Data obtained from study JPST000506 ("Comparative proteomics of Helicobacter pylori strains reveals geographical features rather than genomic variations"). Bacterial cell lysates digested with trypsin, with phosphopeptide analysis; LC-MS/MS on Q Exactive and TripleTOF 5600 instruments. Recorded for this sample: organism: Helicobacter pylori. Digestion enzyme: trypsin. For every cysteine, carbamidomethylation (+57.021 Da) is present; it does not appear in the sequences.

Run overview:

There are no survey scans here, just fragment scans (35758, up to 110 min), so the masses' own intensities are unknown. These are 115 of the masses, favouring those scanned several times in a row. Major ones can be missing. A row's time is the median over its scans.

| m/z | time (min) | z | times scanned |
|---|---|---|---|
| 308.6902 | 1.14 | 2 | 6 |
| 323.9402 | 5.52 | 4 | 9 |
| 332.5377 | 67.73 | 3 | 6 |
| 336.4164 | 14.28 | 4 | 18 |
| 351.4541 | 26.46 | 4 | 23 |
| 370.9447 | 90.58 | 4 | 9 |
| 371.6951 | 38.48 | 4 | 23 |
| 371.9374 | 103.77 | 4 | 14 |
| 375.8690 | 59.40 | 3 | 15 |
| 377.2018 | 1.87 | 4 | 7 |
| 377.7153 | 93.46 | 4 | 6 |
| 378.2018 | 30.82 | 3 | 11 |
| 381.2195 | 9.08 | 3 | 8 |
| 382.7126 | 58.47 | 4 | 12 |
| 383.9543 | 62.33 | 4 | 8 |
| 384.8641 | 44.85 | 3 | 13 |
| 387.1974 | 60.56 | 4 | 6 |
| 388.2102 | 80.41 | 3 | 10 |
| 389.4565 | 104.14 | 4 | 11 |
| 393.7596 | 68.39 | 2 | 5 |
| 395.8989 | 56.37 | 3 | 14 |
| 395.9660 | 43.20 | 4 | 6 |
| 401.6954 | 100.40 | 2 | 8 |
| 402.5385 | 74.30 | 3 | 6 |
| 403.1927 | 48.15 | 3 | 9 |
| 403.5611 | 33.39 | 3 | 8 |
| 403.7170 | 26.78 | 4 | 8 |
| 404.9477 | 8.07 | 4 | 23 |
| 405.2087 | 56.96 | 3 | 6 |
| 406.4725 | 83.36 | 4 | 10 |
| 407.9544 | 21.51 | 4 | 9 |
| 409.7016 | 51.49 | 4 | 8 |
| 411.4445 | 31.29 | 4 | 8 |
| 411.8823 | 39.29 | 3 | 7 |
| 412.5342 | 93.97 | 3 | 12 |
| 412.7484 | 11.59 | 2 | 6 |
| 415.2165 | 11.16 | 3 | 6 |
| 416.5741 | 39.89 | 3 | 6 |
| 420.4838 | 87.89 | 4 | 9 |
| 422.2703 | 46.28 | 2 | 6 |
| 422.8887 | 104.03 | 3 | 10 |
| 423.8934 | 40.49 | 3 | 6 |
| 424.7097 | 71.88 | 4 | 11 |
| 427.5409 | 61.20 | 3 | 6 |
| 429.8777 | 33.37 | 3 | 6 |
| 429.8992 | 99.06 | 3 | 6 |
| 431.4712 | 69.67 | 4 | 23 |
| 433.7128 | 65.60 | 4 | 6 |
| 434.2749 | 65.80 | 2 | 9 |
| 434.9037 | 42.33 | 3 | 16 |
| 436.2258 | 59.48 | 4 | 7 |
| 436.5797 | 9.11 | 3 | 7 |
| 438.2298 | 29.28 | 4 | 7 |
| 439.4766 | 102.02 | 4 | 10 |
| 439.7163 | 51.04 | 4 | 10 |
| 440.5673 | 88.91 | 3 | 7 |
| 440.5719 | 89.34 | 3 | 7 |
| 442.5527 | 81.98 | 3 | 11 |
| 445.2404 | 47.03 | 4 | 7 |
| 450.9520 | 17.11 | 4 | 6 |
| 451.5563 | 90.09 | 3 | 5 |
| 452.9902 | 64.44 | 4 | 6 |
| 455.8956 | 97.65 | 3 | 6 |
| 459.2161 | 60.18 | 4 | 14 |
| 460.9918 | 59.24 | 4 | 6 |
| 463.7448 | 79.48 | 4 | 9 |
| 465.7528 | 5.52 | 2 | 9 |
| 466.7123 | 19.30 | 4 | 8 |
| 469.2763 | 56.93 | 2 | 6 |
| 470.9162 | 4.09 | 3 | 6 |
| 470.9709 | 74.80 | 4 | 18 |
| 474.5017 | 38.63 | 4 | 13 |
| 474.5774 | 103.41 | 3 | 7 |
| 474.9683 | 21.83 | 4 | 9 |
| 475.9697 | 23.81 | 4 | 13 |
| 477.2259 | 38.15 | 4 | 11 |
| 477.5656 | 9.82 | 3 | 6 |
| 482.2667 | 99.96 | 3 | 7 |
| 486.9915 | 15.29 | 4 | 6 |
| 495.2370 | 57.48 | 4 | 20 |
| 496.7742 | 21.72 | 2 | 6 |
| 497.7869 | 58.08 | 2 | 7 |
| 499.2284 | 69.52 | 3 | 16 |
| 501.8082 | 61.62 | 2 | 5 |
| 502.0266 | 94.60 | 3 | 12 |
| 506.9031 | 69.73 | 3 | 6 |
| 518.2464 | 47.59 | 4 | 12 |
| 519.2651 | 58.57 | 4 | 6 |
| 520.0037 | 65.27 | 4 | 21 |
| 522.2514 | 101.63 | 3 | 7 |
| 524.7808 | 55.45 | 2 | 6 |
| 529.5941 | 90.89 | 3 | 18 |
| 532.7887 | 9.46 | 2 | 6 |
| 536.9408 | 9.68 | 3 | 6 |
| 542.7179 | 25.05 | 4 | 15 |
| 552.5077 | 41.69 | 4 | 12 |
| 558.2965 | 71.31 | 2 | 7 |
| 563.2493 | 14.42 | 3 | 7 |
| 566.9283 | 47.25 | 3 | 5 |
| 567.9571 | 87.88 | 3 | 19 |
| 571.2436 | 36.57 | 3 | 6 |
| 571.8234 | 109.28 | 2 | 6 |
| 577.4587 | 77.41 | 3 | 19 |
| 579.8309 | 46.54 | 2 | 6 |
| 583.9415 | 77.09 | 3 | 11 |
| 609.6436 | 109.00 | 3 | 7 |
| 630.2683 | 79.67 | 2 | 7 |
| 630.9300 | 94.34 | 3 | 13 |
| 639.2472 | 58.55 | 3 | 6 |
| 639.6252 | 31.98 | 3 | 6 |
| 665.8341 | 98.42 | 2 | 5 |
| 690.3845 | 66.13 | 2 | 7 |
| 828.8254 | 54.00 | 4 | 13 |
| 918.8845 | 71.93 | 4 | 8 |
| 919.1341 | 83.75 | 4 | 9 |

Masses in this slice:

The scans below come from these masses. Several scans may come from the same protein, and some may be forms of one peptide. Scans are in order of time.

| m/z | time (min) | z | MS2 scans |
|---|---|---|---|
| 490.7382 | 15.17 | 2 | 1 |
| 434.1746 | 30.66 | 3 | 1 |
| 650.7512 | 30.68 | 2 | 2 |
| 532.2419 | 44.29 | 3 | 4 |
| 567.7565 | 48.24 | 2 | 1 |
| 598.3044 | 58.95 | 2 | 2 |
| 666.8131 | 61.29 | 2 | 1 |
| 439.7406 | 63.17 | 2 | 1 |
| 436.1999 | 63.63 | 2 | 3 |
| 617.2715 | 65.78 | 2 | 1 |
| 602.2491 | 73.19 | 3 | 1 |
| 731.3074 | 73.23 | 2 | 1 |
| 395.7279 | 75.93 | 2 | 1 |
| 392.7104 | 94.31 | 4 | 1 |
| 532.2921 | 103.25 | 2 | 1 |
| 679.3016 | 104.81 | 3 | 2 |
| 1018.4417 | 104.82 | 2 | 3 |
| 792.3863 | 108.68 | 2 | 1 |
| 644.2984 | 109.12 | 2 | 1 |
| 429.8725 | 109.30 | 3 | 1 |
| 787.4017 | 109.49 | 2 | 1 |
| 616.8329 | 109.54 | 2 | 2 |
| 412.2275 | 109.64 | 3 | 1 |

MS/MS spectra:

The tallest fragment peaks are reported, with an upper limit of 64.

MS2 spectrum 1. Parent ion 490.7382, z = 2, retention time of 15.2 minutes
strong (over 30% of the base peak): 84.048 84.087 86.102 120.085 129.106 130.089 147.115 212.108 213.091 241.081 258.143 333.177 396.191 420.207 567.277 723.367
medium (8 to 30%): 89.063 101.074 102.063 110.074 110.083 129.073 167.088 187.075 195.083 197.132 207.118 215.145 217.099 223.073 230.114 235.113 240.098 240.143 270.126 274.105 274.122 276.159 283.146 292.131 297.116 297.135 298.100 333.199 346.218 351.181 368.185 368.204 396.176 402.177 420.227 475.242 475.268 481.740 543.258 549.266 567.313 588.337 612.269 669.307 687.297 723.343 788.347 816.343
Assigned peaks:
- 147.12: y1 +K
- 276.16: y2 +E
- 333.18: y3 +G
- 420.21: y4 +S
- 567.28: y5 +F
- 723.37: y7 +GV
- 258.14: y2-H2O
- 549.27: y5-H2O
- 240.10: b2-H2O
- 241.08: b2-NH3
- 297.12: b3-H2O
- 298.10: b3-NH3
- 396.19: b4-H2O
- 543.26: b5-H2O
- 816.34: b8-H2O
- 230.11: a2
- 481.74: p-H2O(2+)
- 274.11: internal-SGE
- 292.13: internal-FSG
Candidate peptides:
1. QEGVFSGEK [99%]

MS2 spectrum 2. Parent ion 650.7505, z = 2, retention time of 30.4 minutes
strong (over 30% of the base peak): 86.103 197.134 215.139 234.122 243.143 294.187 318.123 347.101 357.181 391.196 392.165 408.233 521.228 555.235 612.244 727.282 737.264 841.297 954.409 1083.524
Assigned peaks:
- 392.17: y3 +GCR
- 555.24: y4 +Y
- 727.28: y6 +DG
- 954.41: y8 +LN
- 347.10: b3 +GCE
- 318.12: y2-NH3
Candidate peptides:
1. GCELNDGYGCR [99%]

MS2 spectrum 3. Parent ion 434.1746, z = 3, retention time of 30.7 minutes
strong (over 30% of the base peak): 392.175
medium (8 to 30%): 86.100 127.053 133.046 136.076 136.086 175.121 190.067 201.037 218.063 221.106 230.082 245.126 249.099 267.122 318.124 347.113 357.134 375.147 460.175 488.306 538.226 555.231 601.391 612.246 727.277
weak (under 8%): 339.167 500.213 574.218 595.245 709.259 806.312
The same neutral mass as scan 2, in a different charge state and at about the same time. Recurring here: scan 2's y3, y4 and y6.
Assigned peaks:
- 175.12: y1 +R
- 392.18: y3 +GC
- 555.23: y4 +Y
- 612.25: y5 +G
- 727.28: y6 +D
- 218.06: b2 +GC
- 460.18: b4 +EL
- 574.22: b5 +N
- 318.12: y2-NH3
- 375.15: y3-NH3
- 709.26: y6-H2O
- 190.07: a2
- 136.08: Y immonium
Candidate peptides:
1. GCELNDGYGCR [99%]

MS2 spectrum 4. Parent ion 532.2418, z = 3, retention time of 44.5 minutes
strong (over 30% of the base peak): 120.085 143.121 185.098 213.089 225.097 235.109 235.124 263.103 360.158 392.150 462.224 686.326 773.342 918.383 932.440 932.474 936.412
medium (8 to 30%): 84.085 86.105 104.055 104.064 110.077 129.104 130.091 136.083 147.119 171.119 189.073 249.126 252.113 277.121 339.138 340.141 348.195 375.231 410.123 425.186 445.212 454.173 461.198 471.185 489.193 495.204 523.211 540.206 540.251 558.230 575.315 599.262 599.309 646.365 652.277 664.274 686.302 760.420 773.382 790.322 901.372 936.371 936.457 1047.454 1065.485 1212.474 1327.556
Assigned peaks:
- 462.22: y4
- 686.33: y6 +SH
- 773.34: y7 +S
- 936.41: y8 +Y
- 1327.56: y11 +DFE
- 664.27: y11(2+)
- 445.21: y4-NH3
- 918.38: y8-H2O
- 1047.45: y9-H2O
- 558.23: b10-H2O(2+)
Candidate peptides:
1. VAPDFEYSSHNNSK [90%]

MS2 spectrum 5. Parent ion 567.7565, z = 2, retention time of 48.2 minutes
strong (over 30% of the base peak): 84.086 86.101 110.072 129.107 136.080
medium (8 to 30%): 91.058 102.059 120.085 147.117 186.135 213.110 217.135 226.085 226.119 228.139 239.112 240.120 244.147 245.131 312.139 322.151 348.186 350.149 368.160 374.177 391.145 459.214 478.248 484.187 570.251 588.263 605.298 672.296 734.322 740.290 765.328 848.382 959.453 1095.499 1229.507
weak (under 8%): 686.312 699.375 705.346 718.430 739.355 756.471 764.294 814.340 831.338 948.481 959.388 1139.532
Assigned peaks:
- 348.19: y3 +NSK
- 605.30: y5 +EQ
- 734.32: y6 +E
- 848.38: y7 +N
- 459.21: y4-NH3
- 588.26: y5-NH3
- 831.34: y7-NH3
Candidate peptides:
1. (ac)-MLNEEQNSK [90%]

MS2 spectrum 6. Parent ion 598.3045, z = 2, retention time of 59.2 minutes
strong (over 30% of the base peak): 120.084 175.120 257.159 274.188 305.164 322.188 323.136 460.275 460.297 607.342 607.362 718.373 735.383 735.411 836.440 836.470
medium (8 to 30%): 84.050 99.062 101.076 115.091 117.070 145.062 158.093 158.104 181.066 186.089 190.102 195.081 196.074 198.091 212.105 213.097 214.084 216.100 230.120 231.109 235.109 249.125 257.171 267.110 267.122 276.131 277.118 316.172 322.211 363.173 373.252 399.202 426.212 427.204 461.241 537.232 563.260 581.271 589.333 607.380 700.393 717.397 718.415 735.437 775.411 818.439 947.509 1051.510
Assigned peaks:
- 175.12: y1 +R
- 274.19: y2 +V
- 373.25: y3 +V
- 460.30: y4 +S
- 607.36: y5 +F
- 735.41: y6 +Q
- 836.47: y7 +T
- 145.06: b2 +GS
- 158.09: y1-NH3
- 257.16: y2-NH3
- 717.40: y6-H2O
- 818.44: y7-H2O
- 947.51: y8-NH3
- 214.08: b3-H2O
- 120.08: F immonium
Candidate peptides:
1. GSSQTQFSVVR [99%]

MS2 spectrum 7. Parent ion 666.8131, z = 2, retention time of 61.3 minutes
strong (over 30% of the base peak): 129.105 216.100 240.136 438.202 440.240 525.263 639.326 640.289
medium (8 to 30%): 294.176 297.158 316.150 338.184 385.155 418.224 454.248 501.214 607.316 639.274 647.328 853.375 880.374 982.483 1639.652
Assigned peaks: no ion series assigned
Candidate peptides: no confident match

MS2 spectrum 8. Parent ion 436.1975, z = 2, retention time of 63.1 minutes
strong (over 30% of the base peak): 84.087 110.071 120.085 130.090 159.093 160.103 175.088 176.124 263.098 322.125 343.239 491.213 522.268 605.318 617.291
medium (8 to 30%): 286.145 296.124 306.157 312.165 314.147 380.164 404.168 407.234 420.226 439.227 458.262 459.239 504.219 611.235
Assigned peaks: no ion series assigned
Candidate peptides: no reliable match

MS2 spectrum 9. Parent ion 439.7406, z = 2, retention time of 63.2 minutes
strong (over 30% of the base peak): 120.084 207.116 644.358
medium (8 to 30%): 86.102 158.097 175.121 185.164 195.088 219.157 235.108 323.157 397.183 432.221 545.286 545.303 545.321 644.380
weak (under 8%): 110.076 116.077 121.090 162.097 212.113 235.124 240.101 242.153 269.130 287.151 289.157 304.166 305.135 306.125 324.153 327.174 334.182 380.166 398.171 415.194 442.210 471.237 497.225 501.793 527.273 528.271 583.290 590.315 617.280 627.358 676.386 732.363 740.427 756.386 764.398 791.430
Assigned peaks:
- 175.12: y1 +R
- 304.17: y2 +E
- 432.22: y3 +Q
- 545.30: y4 +I
- 644.38: y5 +V
- 791.43: y6 +F
- 235.11: b2 +SF
- 334.18: b3 +V
- 415.19: y3-NH3
- 528.27: y4-NH3
- 627.36: y5-NH3
- 207.12: a2
- 242.15: internal-IQ
- 120.08: F immonium
Candidate peptides:
1. SFVIQER [99%]

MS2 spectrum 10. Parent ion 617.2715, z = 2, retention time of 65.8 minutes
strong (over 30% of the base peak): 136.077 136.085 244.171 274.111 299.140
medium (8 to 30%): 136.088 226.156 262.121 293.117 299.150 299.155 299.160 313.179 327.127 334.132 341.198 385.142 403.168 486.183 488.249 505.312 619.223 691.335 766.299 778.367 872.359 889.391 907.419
Assigned peaks:
- 691.34: y6
- 778.37: y7 +S
- 907.42: y8 +E
- 226.16: y2-H2O
- 488.25: y4-NH3
- 889.39: y8-H2O
- 299.14: a2
- 262.12: internal-FN
- 136.08: Y immonium
Candidate peptides:
1. YYESGEFNPK [90%]

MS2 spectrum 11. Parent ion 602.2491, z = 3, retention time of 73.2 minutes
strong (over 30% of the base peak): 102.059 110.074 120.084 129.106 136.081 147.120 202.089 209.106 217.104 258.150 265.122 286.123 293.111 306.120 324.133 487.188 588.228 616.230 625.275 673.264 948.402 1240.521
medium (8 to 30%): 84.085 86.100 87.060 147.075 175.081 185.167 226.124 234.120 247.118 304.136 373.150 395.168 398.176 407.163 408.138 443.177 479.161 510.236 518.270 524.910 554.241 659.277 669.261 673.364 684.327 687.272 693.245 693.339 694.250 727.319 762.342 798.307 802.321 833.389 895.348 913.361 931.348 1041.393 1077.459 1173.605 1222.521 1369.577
Assigned peaks:
- 554.24: y4
- 625.28: y5 +A
- 762.34: y6 +H
- 833.39: y7 +A
- 948.40: y8 +D
- 1077.46: y9 +E
- 1240.52: y10 +Y
- 1369.58: y11 +E
- 304.14: y5-H2O(2+)
- 1222.52: y10-H2O
- 147.08: a2
- 324.13: internal-DAH
- 395.17: internal-DAHA
- 110.07: H immonium
Candidate peptides:
1. SSNFEYEDAHADYEK [99%]

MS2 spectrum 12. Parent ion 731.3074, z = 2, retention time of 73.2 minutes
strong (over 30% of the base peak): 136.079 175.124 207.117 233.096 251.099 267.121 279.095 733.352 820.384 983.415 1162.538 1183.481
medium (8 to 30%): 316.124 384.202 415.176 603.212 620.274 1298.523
Assigned peaks:
- 620.27: y5
- 733.35: y6 +L
- 820.38: y7 +S
- 279.10: b2 +YD
- 251.10: a2
Candidate peptides:
1. YDEAYSLNSEDR [90%]

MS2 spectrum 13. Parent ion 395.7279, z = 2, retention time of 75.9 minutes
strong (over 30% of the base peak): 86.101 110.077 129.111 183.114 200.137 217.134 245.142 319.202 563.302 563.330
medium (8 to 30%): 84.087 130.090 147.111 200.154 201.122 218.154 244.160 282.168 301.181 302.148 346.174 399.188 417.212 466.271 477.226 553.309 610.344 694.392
Assigned peaks:
- 147.11: y1 +K
- 218.15: y2 +A
- 319.20: y3 +T
- 466.27: y4 +F
- 563.33: y5 +P
- 282.17: y5(2+)
- 130.09: y1-NH3
- 201.12: y2-NH3
- 200.14: a2
Candidate peptides:
1. NLPFTAK [98%]

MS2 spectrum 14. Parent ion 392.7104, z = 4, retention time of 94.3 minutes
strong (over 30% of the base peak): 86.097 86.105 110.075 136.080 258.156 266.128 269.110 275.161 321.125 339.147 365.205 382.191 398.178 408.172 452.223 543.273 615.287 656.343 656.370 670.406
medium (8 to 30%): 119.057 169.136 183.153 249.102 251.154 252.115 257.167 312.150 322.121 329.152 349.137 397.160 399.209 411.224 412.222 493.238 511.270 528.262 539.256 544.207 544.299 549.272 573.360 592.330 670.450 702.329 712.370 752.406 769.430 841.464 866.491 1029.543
Assigned peaks:
- 543.27: y4
- 656.34: y5 +L
- 769.43: y6 +I
- 866.49: y7 +P
- 1029.54: y8 +Y
- 539.26: b5
- 702.33: b6 +Y
- 752.41: y6-NH3
- 86.10: L/I immonium
Candidate peptides:
1. SSNHLYPILMHQK [90%]

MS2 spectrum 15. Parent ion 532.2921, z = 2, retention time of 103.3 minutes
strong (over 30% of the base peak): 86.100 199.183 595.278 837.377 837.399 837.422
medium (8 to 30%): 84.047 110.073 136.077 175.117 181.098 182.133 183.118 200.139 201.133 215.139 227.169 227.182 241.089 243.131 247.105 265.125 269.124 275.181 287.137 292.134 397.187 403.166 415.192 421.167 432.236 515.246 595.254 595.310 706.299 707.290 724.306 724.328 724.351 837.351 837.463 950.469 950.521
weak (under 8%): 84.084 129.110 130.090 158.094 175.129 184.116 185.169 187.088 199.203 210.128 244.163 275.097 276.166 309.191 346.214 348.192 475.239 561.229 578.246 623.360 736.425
Assigned peaks:
- 175.12: y1 +R
- 595.28: y4 +YQE
- 724.33: y5 +E
- 837.40: y6 +L
- 158.09: y1-NH3
- 287.14: y2-NH3
- 415.19: y3-NH3
- 578.25: y4-NH3
- 707.29: y5-NH3
- 199.18: a2
- 136.08: Y immonium
Candidate peptides:
1. ILLEYQER [95%]

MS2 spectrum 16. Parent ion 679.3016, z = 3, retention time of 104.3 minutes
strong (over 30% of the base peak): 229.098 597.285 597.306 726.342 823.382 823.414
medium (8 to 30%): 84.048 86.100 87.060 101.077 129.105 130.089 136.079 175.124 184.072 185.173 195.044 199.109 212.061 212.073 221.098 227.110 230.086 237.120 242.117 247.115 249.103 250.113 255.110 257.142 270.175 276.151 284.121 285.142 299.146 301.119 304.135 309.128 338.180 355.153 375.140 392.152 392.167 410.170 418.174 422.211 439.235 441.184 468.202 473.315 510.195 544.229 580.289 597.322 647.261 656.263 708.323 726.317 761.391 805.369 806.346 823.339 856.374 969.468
Assigned peaks:
- 338.18: y2 +YR
- 439.24: y3 +T
- 597.31: y5 +GT
- 726.34: y6 +E
- 823.38: y7 +P
- 229.10: b2 +NN
- 392.15: b3 +Y
- 656.26: b5 +YT
- 422.21: y3-NH3
- 708.32: y6-H2O
- 805.37: y7-H2O
- 284.12: internal-PEG
Candidate peptides:
1. NNYYTASADNVPEGTTYR [90%]

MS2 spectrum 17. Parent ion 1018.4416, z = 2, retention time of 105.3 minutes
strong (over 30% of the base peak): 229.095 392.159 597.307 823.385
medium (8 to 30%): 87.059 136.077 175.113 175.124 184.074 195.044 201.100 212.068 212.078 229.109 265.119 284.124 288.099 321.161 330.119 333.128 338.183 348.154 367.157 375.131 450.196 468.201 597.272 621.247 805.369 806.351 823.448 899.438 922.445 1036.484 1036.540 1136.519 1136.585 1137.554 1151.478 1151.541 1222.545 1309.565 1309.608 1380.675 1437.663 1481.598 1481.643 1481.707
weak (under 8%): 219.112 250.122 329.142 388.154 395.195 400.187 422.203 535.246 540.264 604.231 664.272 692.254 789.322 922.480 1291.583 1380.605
Same neutral mass as scan 16, in a different charge state. Recurring here: that scan's b2, b3, y2, y5 and y7.
Assigned peaks:
- 338.18: y2 +YR
- 597.31: y5 +GTT
- 823.39: y7 +PE
- 922.48: y8 +V
- 1151.54: y10 +DN
- 1222.55: y11 +A
- 1309.61: y12 +S
- 1380.68: y13 +A
- 1481.71: y14 +T
- 229.10: b2 +NN
- 392.16: b3 +Y
- 321.16: y2-NH3
- 422.20: y3-NH3
- 805.37: y7-H2O
- 1291.58: y12-H2O
- 212.07: b2-NH3
- 375.13: b3-NH3
- 201.10: a2
- 265.12: internal-YT
- 284.12: internal-PEG
- 400.19: internal-ADNV
- 136.08: Y immonium
Candidate peptides:
1. NNYYTASADNVPEGTTYR [99%]

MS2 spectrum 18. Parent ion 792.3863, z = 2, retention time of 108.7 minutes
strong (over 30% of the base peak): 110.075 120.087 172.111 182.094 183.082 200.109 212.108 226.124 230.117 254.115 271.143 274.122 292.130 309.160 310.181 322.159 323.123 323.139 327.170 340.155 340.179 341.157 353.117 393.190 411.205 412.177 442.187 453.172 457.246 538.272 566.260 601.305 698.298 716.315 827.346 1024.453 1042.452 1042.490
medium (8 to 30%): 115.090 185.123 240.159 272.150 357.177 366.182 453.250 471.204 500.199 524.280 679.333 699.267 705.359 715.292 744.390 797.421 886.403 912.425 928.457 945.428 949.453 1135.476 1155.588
Assigned peaks:
- 310.18: y2 +YK
- 457.25: y3 +F
- 601.31: y5 +GS
- 716.32: y6 +N(deam)
- 945.43: y8 +TQ
- 1042.49: y9 +P
- 1155.59: y10 +I
- 271.14: b3 +QAA
- 827.35: y7-NH3
- 182.09: b2-H2O
- 254.12: b3-NH3
- 411.21: b5-H2O
- 412.18: b5-NH3
- 524.28: b6-H2O
- 172.11: a2
- 230.12: internal-AAS
- 274.12: internal-GSF-H2O
- 292.13: internal-GSF
- 309.16: internal-PTQ-H2O
- 327.17: internal-PTQ
Candidate peptides:
1. QAASAIPTQN(deam)GSFYK [95%]

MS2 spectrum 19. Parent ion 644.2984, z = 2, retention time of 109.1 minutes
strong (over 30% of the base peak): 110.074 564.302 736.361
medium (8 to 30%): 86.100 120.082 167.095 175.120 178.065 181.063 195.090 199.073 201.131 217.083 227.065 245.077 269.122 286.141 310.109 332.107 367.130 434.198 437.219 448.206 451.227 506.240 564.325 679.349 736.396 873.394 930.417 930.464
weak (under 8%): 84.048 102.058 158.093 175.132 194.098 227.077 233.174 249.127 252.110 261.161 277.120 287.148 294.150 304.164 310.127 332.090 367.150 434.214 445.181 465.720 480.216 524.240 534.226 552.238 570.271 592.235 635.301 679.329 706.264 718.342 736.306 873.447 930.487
Assigned peaks:
- 175.12: y1 +R
- 304.16: y2 +E
- 451.23: y3 +F
- 679.35: y5 +DL
- 736.36: y6 +G
- 437.22: y7(2+) +H
- 465.72: y8(2+) +G
- 245.08: b2 +ED
- 552.24: b5 +LGH
- 158.09: y1-NH3
- 434.20: y3-NH3
- 718.34: y6-H2O
- 227.07: b2-H2O
- 534.23: b5-H2O
- 217.08: a2
- 635.30: p-H2O(2+)
- 167.10: internal-GH-CO
- 195.09: internal-GH
- 252.11: internal-GHG
- 261.16: internal-LF
- 277.12: internal-FE
- 286.14: internal-DLG
- 110.07: H immonium
- 120.08: F immonium
Candidate peptides:
1. EDLGHGDLFER [99%]

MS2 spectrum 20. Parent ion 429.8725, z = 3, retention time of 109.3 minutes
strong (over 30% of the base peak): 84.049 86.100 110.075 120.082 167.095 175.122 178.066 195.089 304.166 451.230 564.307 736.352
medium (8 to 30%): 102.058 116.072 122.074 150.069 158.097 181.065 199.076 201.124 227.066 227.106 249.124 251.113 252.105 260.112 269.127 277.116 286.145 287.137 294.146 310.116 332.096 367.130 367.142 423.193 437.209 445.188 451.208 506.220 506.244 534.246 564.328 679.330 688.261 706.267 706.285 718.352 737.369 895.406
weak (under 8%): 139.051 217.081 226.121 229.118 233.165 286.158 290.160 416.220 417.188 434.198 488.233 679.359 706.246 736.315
Same neutral mass as scan 19, in a different charge state and at about the same time. Recurring here: that scan's y1, y2, y3, y6 and y7(2+).
Assigned peaks:
- 175.12: y1 +R
- 304.17: y2 +E
- 451.23: y3 +F
- 226.12: y3(2+)
- 564.31: y4 +L
- 679.33: y5 +D
- 736.35: y6 +G
- 437.21: y7(2+) +H
- 286.15: y2-H2O
- 287.14: y2-NH3
- 434.20: y3-NH3
- 718.35: y6-H2O
- 227.07: b2-H2O
- 706.29: b7-H2O
- 217.08: a2
- 252.11: internal-GHG
- 310.12: internal-HGD
- 423.19: internal-DLGH
- 120.08: F immonium
Candidate peptides:
1. EDLGHGDLFER [99%]

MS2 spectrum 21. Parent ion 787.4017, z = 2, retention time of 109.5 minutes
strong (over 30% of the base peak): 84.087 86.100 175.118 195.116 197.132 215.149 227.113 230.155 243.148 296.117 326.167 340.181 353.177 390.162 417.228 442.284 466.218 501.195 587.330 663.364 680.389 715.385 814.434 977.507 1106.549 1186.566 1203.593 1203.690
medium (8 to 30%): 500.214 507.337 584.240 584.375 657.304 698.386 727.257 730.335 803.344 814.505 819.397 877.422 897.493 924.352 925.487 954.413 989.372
Assigned peaks:
- 175.12: y1 +R
- 417.23: y3 +NQ
- 587.33: y5 +GI
- 715.39: y6 +Q
- 977.51: y8 +YV
- 1106.55: y9 +E
- 1203.59: y10 +P
- 1186.57: y10-NH3
- 353.18: b3-H2O
- 390.16: internal-PEY
Candidate peptides:
1. ELQPEYVQGINQR [99%]

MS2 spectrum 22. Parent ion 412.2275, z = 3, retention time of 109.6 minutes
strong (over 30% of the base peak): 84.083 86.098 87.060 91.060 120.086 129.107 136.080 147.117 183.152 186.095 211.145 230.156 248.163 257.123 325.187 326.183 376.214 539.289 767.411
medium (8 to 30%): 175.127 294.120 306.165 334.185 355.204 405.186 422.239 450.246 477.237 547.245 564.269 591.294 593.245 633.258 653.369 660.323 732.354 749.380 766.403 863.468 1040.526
Assigned peaks:
- 248.16: y2 +TK
- 376.21: y4 +GA
- 539.29: y5 +Y
- 766.40: y7 +NL
- 326.18: y9(3+) +PI
- 257.12: b3 +AAN
- 749.38: y7-NH3
- 564.27: b6-NH3
- 325.19: internal-NPI
- 86.10: L/I immonium
- 767.41: y7 iso1
Candidate peptides:
1. AANPINLYGATK via the M+2 peak [90%]

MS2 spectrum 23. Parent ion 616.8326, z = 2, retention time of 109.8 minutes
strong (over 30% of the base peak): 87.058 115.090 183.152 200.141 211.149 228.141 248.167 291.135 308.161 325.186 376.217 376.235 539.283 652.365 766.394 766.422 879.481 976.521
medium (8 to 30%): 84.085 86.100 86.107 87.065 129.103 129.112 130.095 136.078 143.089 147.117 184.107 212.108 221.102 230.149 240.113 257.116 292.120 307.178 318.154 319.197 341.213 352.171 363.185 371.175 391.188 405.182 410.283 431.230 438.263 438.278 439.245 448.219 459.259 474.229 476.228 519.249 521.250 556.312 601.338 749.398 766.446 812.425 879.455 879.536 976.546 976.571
Assigned peaks:
- 319.20: y3 +ATK
- 376.22: y4 +G
- 539.28: y5 +Y
- 652.37: y6 +L
- 879.48: y8 +IN
- 976.55: y9 +P
- 129.10: y1-H2O
- 230.15: y2-H2O
- 136.08: Y immonium
Candidate peptides:
1. AANPINLYGATK [99%]

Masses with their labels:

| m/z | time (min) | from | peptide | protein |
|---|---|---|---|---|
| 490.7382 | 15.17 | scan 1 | QEGVFSGEK | nadC |
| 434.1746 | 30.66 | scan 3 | GCELNDGYGCR | hcpA |
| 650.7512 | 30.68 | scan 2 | GCELNDGYGCR | hcpA |
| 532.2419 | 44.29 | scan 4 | VAPDFEYSSHNNSK | a variant or close relative of pseB |
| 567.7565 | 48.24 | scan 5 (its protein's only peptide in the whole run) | (ac)-MLNEEQNSK | Anaphase-promoting protein (A0A7K1NZI2) (rests on one peptide) |
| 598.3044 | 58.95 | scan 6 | GSSQTQFSVVR | pseB |
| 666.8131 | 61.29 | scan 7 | unlabelled | - |
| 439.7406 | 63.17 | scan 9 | SFVIQER | fliW1 |
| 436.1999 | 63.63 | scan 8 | unlabelled | - |
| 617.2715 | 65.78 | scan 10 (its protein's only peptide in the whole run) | YYESGEFNPK | Glycosyltransferase (A0A7K1NYY3) (rests on one peptide) |
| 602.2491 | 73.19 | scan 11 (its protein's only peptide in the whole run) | SSNFEYEDAHADYEK | site-specific DNA-methyltransferase (adenine-specific) (A0A238GTN7) (rests on one peptide) |
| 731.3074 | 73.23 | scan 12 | YDEAYSLNSEDR | Sodium:calcium antiporter (A0ABD4B457) |
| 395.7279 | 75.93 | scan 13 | NLPFTAK | nadC |
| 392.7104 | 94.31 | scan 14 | SSNHLYPILMHQK | pseC |
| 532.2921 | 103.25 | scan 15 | ILLEYQER | Sodium:calcium antiporter (A0ABD4B457) |
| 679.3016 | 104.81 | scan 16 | NNYYTASADNVPEGTTYR | Uncharacterized protein (A0A086RS75) |
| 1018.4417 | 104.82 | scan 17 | NNYYTASADNVPEGTTYR | Uncharacterized protein (A0A086RS75) |
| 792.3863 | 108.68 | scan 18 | QAASAIPTQN(deam)GSFYK | ABC transporter substrate-binding protein (A0A7K1NYG6) |
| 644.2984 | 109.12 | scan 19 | EDLGHGDLFER | nadC |
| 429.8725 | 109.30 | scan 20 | EDLGHGDLFER | nadC |
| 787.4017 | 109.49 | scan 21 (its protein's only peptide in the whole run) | ELQPEYVQGINQR | Restriction endonuclease (A0ABD6QUT5) (rests on one peptide) |
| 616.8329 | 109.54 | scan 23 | AANPINLYGATK | pseB |
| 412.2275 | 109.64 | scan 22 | AANPINLYGATK via the M+2 peak | pseB |

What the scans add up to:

- Scans 1, 13, 19 and 20: 3 peptides of Probable nicotinate-nucleotide pyrophosphorylase [carboxylating] (nadC, O25909). These scans cover residues 13-23, 39-47 and 178-184 of its 273 residues.
- Scans 4, 6, 22 and 23: 3 peptides of UDP-N-acetylglucosamine 4,6-dehydratase (inverting) (pseB, O25511) or of its close relatives.
- Scans 12 and 15: 2 peptides of Sodium:calcium antiporter (AM496_07230, A0ABD4B457). These scans cover residues 142-161 of its 176 residues.